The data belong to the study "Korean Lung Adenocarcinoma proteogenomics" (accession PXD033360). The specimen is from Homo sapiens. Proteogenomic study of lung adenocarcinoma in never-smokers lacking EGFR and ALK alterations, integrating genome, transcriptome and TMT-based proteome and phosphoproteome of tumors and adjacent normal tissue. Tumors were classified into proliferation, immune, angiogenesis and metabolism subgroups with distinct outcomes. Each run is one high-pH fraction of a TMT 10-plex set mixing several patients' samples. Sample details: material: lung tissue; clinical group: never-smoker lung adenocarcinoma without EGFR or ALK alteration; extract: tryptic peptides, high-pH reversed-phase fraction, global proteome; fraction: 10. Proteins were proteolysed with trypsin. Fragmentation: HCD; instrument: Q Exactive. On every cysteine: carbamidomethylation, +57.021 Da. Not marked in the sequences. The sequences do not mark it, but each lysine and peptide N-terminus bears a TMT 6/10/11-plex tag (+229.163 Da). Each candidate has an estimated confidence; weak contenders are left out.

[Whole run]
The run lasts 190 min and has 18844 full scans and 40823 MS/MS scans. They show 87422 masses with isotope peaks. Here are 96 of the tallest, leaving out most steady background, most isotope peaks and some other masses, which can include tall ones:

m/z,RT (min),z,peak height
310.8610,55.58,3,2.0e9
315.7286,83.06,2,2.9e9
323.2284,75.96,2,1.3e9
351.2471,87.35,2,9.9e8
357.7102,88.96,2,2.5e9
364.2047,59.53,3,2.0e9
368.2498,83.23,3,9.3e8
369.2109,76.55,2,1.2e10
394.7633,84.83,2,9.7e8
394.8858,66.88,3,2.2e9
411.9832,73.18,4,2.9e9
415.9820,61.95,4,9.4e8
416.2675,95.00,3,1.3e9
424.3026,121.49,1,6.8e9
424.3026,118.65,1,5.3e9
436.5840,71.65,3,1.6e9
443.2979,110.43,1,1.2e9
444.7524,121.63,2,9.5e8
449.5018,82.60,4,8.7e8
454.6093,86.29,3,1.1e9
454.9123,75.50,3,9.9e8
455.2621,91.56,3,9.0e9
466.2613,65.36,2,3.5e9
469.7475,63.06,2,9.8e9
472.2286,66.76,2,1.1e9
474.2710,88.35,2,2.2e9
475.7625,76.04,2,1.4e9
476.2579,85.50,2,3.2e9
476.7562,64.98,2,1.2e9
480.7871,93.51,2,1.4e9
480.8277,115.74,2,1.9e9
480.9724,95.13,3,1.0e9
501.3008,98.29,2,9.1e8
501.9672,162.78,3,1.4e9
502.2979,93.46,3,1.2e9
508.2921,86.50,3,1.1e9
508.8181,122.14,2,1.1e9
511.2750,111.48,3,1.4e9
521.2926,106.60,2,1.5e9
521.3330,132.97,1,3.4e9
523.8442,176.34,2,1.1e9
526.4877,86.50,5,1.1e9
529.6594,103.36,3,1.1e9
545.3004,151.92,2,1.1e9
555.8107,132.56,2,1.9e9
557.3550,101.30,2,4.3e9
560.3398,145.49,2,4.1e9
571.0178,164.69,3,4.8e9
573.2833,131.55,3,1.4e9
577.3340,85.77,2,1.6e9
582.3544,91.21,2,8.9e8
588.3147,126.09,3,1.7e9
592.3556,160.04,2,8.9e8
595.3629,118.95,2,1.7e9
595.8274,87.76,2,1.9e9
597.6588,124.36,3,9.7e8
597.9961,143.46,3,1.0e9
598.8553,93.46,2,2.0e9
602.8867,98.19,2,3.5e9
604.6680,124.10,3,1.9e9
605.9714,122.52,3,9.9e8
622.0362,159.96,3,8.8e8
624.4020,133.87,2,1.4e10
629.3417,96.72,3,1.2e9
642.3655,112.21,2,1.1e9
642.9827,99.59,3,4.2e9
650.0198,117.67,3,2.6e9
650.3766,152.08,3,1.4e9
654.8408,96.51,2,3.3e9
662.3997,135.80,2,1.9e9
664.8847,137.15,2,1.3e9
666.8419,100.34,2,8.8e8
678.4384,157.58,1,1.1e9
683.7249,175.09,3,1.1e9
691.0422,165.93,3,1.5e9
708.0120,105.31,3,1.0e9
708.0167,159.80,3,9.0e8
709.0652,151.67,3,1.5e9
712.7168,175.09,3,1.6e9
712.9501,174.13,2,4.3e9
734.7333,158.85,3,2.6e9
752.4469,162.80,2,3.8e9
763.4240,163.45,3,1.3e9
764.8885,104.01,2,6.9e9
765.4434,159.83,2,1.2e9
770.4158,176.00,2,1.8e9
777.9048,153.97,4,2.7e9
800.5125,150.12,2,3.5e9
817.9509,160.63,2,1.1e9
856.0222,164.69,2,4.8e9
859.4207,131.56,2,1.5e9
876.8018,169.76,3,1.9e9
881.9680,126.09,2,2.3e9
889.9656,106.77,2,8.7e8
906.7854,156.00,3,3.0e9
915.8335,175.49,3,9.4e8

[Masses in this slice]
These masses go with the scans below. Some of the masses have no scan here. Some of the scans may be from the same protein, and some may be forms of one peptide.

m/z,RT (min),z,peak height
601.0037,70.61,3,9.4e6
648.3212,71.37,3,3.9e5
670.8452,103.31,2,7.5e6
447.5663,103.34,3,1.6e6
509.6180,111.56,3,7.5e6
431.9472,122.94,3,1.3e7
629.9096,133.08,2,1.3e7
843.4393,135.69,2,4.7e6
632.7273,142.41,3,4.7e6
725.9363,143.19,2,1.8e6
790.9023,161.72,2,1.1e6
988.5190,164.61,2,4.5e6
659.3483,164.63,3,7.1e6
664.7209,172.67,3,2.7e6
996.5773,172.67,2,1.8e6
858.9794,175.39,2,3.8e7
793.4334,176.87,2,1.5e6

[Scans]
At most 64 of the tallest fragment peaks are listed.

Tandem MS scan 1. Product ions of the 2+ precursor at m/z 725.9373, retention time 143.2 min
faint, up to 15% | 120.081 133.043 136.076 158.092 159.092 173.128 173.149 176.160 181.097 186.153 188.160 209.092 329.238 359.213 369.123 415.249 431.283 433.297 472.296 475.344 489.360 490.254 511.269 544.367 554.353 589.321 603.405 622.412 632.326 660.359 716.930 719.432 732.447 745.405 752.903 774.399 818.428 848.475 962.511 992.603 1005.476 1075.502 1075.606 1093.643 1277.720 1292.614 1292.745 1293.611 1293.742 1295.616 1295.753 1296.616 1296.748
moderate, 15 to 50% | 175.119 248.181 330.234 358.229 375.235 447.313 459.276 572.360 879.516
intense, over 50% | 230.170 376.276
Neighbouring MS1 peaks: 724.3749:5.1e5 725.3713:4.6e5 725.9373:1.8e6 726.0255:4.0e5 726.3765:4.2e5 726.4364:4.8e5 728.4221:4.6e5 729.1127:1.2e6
Possible identities:
1) QTIFENLK (0.99)
Protein: Histone deacetylase 3 (HDAC3, O15379)
Labelled peaks: 120.081 (immonium F), 230.170 (tag ion), 330.234 (a1), 358.229 (b1), 376.276 (y1), 431.283 (a2), 459.276 (b2), 489.360 (y2), 544.367 (a3), 554.353 (b3-H2O), 572.360 (b3), 603.405 (y3), 716.930 (precursor-H2O 2+), 719.432 (b4), 732.447 (y4), 848.475 (b5), 879.516 (y5), 962.511 (b6), 992.603 (y6), 1075.606 (b7), 1093.643 (y7)
Looks chimeric with: EMVANWDSLR, charge 2, m/z 725.37; its peaks: 175.119 (y1), 375.235 (y3), 490.254 (b2), 589.321 (b3), 660.359 (b4), 774.399 (b5), 1075.502 (b7)

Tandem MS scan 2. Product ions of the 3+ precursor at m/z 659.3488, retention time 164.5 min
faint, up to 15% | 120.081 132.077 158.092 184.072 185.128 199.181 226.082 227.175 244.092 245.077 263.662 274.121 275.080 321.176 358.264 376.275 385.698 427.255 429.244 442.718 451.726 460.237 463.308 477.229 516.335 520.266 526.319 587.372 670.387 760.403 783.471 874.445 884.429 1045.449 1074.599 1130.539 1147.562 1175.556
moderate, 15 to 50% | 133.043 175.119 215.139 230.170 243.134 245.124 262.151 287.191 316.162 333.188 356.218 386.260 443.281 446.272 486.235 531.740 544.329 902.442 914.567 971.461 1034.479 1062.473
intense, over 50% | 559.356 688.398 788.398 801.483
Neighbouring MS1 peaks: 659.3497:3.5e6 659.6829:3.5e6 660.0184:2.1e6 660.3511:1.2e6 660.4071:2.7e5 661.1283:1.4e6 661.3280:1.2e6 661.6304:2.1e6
Possible identities:
1) GVGTDENCLIEILASR (0.99)
Protein: Annexin A10 (ANXA10, Q9UJ72)
Labelled peaks: 133.043 (immonium C(cam)), 158.092 (y1-NH3), 175.119 (y1), 185.128 (int. LA), 199.181 (int. LI-CO), 215.139 (int. IE-CO), 226.082 (int. EN-H2O), 227.175 (int. LI), 230.170 (tag ion), 243.134 (int. IE), 244.092 (int. EN), 245.077 (int. DE), 245.124 (y2-NH3), 262.151 (y2), 274.121 (int. CL), 275.080 (int. NC), 287.191 (b1), 316.162 (y3-NH3), 333.188 (y3), 356.218 (int. LIE), 358.264 (a2), 386.260 (b2), 427.255 (int. EILA), 429.244 (y4-NH3), 443.281 (b3), 446.272 (y4), 516.335 (a4), 526.319 (b4-H2O), 544.329 (b4), 559.356 (y5), 670.387 (y6-H2O), 688.398 (y6), 760.403 (a6), 783.471 (y7-H2O), 788.398 (b6), 801.483 (y7), 874.445 (a7), 884.429 (b7-H2O), 902.442 (b7), 914.567 (y8), 1034.479 (a8), 1045.449 (b8-NH3), 1062.473 (b8), 1074.599 (y9), 1147.562 (a9), 1175.556 (b9)

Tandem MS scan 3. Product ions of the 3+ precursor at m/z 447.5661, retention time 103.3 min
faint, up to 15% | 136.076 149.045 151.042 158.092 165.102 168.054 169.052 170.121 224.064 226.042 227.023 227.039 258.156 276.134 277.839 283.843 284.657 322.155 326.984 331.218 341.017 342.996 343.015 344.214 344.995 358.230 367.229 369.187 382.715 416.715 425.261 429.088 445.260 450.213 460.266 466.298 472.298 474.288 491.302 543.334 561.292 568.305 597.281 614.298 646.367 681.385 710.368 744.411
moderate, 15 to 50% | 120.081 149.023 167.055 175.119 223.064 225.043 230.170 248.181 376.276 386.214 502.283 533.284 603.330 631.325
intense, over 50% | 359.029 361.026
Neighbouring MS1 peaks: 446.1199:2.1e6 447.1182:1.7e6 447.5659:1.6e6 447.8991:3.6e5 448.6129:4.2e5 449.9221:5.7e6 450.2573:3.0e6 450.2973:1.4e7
Possible identities:
1) TNGEIFQM(+15.99)R (0.99)
Protein: Annexin A10 (ANXA10, Q9UJ72)
Labelled peaks: 120.081 (immonium F), 158.092 (y1-NH3), 175.119 (y1), 230.170 (tag ion), 258.156 (y2-CH4SO), 322.155 (y2), 331.218 (b1), 386.214 (y3-CH4SO), 445.260 (b2), 450.213 (y3), 474.288 (a3), 502.283 (b3), 533.284 (y4-CH4SO), 597.281 (y4), 603.330 (a4), 614.298 (b4-NH3), 631.325 (b4), 646.367 (y5-CH4SO), 710.368 (y5), 744.411 (b5)

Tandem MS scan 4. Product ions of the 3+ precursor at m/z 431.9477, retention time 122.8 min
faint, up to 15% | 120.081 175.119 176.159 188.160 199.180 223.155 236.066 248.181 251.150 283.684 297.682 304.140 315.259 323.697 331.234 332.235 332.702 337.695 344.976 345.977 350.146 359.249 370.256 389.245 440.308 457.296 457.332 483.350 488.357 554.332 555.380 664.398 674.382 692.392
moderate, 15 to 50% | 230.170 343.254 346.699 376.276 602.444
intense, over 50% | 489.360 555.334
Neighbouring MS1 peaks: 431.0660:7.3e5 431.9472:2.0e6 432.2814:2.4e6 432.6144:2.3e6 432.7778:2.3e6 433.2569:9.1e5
Possible identities:
1) LPDHLIK (0.99)
Protein: Lysosomal acid lipase/cholesteryl ester hydrolase (LIPA, P38571)
Labelled peaks: 223.155 (int. HL-CO), 230.170 (tag ion), 251.150 (int. HL), 315.259 (a1), 337.695 (b4-H2O 2+), 343.254 (b1), 346.699 (b4 2+), 350.146 (int. PDH), 359.249 (y1-NH3), 370.256 (y4 2+), 376.276 (y1), 440.308 (b2), 489.360 (y2), 555.334 (b3), 602.444 (y3), 664.398 (a4), 674.382 (b4-H2O), 692.392 (b4)

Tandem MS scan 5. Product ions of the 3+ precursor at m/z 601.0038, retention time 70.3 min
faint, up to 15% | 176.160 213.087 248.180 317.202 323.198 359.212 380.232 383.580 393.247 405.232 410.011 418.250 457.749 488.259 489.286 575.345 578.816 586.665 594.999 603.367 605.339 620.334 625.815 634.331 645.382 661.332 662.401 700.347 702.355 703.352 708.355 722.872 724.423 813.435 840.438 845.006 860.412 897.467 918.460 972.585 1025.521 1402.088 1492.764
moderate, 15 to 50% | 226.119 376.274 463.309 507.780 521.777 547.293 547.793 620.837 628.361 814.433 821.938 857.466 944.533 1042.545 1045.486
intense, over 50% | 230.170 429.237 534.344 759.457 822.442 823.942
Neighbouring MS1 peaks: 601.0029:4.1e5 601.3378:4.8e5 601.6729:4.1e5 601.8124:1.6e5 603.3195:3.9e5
Possible identities:
1) STARPN(+0.98)GQPQASK (0.98)
Protein: Ras-related protein Rab-5B (RAB5B, P61020)
Labelled peaks: 213.087 (int. PN(+0.98)), 226.119 (int. QP), 230.170 (tag ion), 317.202 (b1), 323.198 (b4 2+), 376.274 (y1), 380.232 (y5 2+), 418.250 (b2), 429.237 (b6 2+), 457.749 (b7 2+), 463.309 (y2), 489.286 (b3), 521.777 (b8 2+), 534.344 (y3), 578.816 (y9 2+), 594.999 (precursor-H2O 3+), 625.815 (b10-NH3 2+), 628.361 (b4-NH3), 634.331 (b10 2+), 645.382 (b4), 661.332 (b11-NH3 2+), 662.401 (y4), 724.423 (b5-H2O), 759.457 (y5), 840.438 (b6-NH3), 857.466 (b6), 897.467 (b7-NH3), 944.533 (y7), 1025.521 (b8-NH3), 1042.545 (b8)

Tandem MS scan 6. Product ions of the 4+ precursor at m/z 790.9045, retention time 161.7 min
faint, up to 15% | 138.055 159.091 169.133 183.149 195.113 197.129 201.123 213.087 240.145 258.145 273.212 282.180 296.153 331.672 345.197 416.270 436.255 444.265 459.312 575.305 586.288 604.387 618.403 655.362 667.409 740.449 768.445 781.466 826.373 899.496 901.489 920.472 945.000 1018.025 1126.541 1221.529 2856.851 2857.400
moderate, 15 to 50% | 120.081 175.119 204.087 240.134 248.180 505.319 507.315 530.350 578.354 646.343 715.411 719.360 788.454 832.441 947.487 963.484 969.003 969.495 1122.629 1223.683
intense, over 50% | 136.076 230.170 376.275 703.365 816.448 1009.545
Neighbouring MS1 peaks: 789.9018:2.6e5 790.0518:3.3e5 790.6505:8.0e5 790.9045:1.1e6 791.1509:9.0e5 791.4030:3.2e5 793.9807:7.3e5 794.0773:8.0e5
Possible identities:
1) DVMAGLM(+15.99)YPPPLYDAHELWHAMK selected as M+1 (0.95)
Protein: Annexin A10 (ANXA10, Q9UJ72)
Labelled peaks: 136.076 (immonium Y), 159.091 (immonium W), 230.170 (tag ion), 345.197 (b1), 376.275 (y1), 416.270 (a2), 444.265 (b2), 507.315 (y2), 575.305 (b3), 578.354 (y3), 586.288 (int. PPLYD), 646.343 (b4), 703.365 (b5), 715.411 (y4), 788.454 (a6), 816.448 (b6), 901.489 (y5), 920.472 (y13 2+), 963.484 (b7), 969.003 (y14 2+), 1126.541 (b8)

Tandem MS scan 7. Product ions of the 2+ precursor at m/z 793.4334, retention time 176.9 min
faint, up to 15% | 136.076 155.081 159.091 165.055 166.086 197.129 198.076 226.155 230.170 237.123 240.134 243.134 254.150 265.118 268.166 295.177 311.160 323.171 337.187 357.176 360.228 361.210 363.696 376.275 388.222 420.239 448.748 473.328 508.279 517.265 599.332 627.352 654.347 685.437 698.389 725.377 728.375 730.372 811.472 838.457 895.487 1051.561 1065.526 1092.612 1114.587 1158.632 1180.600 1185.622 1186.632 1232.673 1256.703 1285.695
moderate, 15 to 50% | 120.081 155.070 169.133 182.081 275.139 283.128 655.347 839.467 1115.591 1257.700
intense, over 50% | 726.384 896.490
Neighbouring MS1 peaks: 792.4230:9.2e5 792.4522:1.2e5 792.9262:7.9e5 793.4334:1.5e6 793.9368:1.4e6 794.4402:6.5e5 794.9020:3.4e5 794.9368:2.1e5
Possible identities:
1) MFFALGPVASVAF (0.99)
Protein: Lysosomal acid lipase/cholesteryl ester hydrolase (LIPA, P38571)
Labelled peaks: 120.081 (immonium F), 155.081 (int. GP), 166.086 (y1), 169.133 (int. PV-CO), 197.129 (int. PV), 230.170 (tag ion), 237.123 (y2), 254.150 (int. GPV), 268.166 (int. LGP), 361.210 (b1), 508.279 (b2), 627.352 (a3), 655.347 (b3), 698.389 (a4), 726.384 (b4), 811.472 (a5), 839.467 (b5), 896.490 (b6), 1092.612 (b8), 1232.673 (b10-H2O)

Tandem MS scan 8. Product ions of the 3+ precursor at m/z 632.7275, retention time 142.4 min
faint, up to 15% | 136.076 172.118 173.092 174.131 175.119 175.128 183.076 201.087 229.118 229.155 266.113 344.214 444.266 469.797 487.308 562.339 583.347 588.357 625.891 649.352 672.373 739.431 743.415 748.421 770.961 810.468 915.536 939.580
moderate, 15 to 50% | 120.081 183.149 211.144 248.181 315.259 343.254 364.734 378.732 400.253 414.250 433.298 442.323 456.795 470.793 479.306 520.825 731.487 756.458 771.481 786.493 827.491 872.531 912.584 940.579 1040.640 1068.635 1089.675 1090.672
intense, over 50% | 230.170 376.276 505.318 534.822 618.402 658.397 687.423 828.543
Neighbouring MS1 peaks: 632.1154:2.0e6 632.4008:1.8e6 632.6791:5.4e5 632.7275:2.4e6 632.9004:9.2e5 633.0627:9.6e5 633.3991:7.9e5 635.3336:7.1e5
Possible identities:
1) RLQEALQPILEK (0.99)
Protein: Regulator of G-protein signaling 14 (RGS14, O43566)
Labelled peaks: 173.092 (int. EA-CO), 183.076 (int. EA-H2O), 183.149 (int. PI-CO), 201.087 (int. EA), 211.144 (int. PI), 230.170 (tag ion), 376.276 (y1), 378.732 (b4 2+), 414.250 (b5 2+), 469.797 (y6-H2O 2+), 470.793 (b6 2+), 487.308 (y2-H2O), 505.318 (y2), 534.822 (b7 2+), 583.347 (b8 2+), 618.402 (y3), 687.423 (b10-H2O 2+), 731.487 (y4), 739.431 (b4-NH3), 756.458 (b4), 810.468 (b5-NH3), 827.491 (b5), 828.543 (y5), 912.584 (a6), 939.580 (y6-NH3), 940.579 (b6), 1040.640 (a7), 1068.635 (b7)

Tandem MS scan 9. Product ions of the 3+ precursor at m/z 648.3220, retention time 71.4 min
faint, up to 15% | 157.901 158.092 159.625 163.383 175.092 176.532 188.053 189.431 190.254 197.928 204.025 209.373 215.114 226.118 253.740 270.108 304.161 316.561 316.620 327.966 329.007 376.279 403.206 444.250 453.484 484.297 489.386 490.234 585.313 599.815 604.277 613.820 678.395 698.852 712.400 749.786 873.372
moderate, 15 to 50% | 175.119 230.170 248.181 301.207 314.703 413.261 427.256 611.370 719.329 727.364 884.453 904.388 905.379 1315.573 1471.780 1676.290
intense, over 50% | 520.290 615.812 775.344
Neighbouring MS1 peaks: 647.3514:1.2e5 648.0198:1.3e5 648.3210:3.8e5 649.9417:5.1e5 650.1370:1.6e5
Possible identities:
1) RLEPQADEGGGGGSGGGGR (0.99)
Protein: Anoctamin-8 (ANO8, Q9HCE9)
Labelled peaks: 158.092 (y1-NH3), 175.119 (y1), 215.114 (y2-NH3), 226.118 (int. PQ), 230.170 (tag ion), 314.703 (b3 2+), 403.206 (y5), 427.256 (b5 2+), 490.234 (y6), 520.290 (b7 2+), 604.277 (y8), 611.370 (b3-NH3), 698.852 (b12 2+), 727.364 (b13 2+), 775.344 (y11), 904.388 (y12), 1315.573 (y16)

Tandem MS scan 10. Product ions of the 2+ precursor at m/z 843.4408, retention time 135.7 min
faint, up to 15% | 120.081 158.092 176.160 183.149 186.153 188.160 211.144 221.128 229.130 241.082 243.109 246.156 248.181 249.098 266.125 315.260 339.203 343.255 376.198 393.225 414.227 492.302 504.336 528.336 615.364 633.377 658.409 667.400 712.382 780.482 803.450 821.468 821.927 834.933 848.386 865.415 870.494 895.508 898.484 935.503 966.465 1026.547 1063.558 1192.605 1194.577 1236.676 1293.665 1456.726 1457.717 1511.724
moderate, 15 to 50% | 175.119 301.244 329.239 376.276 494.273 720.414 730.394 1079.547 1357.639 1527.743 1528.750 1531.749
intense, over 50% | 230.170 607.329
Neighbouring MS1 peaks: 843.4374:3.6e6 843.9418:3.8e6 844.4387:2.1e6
Possible identities:
1) VYDITNQETFAR (0.99)
Protein: Ras-related protein Rab-5B (RAB5B, P61020)
Labelled peaks: 120.081 (immonium F), 158.092 (y1-NH3), 175.119 (y1), 229.130 (y2-NH3), 230.170 (tag ion), 243.109 (int. NQ), 246.156 (y2), 301.244 (a1), 329.239 (b1), 376.198 (y3-NH3), 393.225 (y3), 492.302 (b2), 494.273 (y4), 607.329 (b3), 720.414 (b4), 803.450 (b5-H2O), 821.468 (b5), 834.933 (precursor-NH3 2+), 848.386 (y7-NH3), 865.415 (y7), 935.503 (b6), 966.465 (y8), 1063.558 (b7), 1079.547 (y9), 1192.605 (b8), 1194.577 (y10), 1293.665 (b9), 1357.639 (y11)

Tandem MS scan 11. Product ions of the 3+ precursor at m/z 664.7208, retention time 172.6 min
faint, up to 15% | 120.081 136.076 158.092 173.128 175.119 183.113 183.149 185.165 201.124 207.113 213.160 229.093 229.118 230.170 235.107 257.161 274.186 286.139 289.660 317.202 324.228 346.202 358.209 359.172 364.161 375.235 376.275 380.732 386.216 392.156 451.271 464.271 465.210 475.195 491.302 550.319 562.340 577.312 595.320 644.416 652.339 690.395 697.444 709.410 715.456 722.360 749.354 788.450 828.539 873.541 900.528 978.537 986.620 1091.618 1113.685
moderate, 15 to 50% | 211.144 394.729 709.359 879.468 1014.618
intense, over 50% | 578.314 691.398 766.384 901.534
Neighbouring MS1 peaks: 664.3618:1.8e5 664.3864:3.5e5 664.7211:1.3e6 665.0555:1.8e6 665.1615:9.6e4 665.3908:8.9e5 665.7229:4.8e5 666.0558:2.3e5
Possible identities:
1) SFNIPLLVLGGGGYTVR (0.99)
Protein: Histone deacetylase 3 (HDAC3, O15379)
Labelled peaks: 120.081 (immonium F), 136.076 (immonium Y), 158.092 (y1-NH3), 173.128 (int. TV-CO), 175.119 (y1), 183.113 (int. TV-H2O), 183.149 (int. IP-CO), 185.165 (int. LV-CO), 201.124 (int. TV), 211.144 (int. IP), 213.160 (int. LV), 229.093 (int. GGGG), 230.170 (tag ion), 257.161 (y2-NH3), 274.186 (y2), 317.202 (b1), 324.228 (int. IPL), 358.209 (y3-NH3), 375.235 (y3), 464.271 (b2), 550.319 (a3), 577.312 (y5-H2O), 578.314 (b3), 595.320 (y5), 652.339 (y6), 691.398 (b4), 709.359 (y7), 749.354 (y8-NH3), 766.384 (y8), 788.450 (b5), 873.541 (a6), 879.468 (y9), 901.534 (b6), 978.537 (y10), 986.620 (a7), 1014.618 (b7), 1091.618 (y11), 1113.685 (b8)

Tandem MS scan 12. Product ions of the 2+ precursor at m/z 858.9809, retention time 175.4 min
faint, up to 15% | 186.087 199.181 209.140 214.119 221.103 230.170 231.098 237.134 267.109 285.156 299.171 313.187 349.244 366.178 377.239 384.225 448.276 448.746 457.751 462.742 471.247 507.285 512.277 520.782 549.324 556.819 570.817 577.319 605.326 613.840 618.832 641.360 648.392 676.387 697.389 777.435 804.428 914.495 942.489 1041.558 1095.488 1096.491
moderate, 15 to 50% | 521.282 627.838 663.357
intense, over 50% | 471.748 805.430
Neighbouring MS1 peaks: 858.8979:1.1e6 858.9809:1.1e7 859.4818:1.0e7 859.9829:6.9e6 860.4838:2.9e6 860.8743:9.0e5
Possible identities:
1) FAEVEHVVNAILF (0.99)
Protein: L-xylulose reductase (DCXR, Q7Z4W1)
Labelled peaks: 186.087 (int. NA), 209.140 (int. HV-CO), 214.119 (int. VN), 230.170 (tag ion), 237.134 (int. HV), 267.109 (int. EH), 285.156 (int. VNA), 299.171 (int. NAI), 313.187 (int. VVN), 349.244 (a1), 366.178 (int. VEH), 377.239 (b1), 384.225 (int. VVNA), 448.276 (b2), 462.742 (b6-H2O 2+), 471.748 (b6 2+), 512.277 (b7-H2O 2+), 521.282 (b7 2+), 549.324 (a3), 570.817 (b8 2+), 577.319 (b3), 618.832 (b9-H2O 2+), 627.838 (b9 2+), 648.392 (a4), 663.357 (b10 2+), 676.387 (b4), 777.435 (a5), 805.430 (b5), 914.495 (a6), 942.489 (b6), 1041.558 (b7)

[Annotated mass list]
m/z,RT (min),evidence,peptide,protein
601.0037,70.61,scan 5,STARPN(+0.98)GQPQASK,RAB5B
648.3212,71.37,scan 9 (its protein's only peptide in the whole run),RLEPQADEGGGGGSGGGGR,ANO8 (rests on one peptide)
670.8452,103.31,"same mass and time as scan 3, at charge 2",TNGEIFQM(+15.99)R,ANXA10
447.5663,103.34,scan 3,TNGEIFQM(+15.99)R,ANXA10
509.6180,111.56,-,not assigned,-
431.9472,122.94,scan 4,LPDHLIK,LIPA
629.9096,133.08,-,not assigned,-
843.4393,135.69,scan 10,VYDITNQETFAR,RAB5B
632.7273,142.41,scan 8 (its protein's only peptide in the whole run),RLQEALQPILEK,RGS14 (rests on one peptide)
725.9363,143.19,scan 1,QTIFENLK,HDAC3
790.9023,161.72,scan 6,DVMAGLM(+15.99)YPPPLYDAHELWHAMK selected as M+1,ANXA10
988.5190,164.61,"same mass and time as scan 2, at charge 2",GVGTDENCLIEILASR,ANXA10
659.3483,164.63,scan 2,GVGTDENCLIEILASR,ANXA10
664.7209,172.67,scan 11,SFNIPLLVLGGGGYTVR,HDAC3
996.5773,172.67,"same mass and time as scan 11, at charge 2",SFNIPLLVLGGGGYTVR,HDAC3
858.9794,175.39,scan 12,FAEVEHVVNAILF,DCXR
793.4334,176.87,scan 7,MFFALGPVASVAF,LIPA

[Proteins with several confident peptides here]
- Scans 1 and 11: 2 peptides of Histone deacetylase 3 (HDAC3, O15379). These scans cover residues 285-301 and 360-367 of its 428 residues.
- Scans 2, 3 and 6: 3 peptides of Annexin A10 (ANXA10, Q9UJ72). These scans cover residues 81-128 of its 324 residues.
- Scans 4 and 7: 2 peptides of Lysosomal acid lipase/cholesteryl ester hydrolase (LIPA, P38571). These scans cover residues 196-208 and 219-225 of its 399 residues.
- Scans 5 and 10: 2 peptides of Ras-related protein Rab-5B (RAB5B, P61020). These scans cover residues 5-17 and 99-110 of its 215 residues.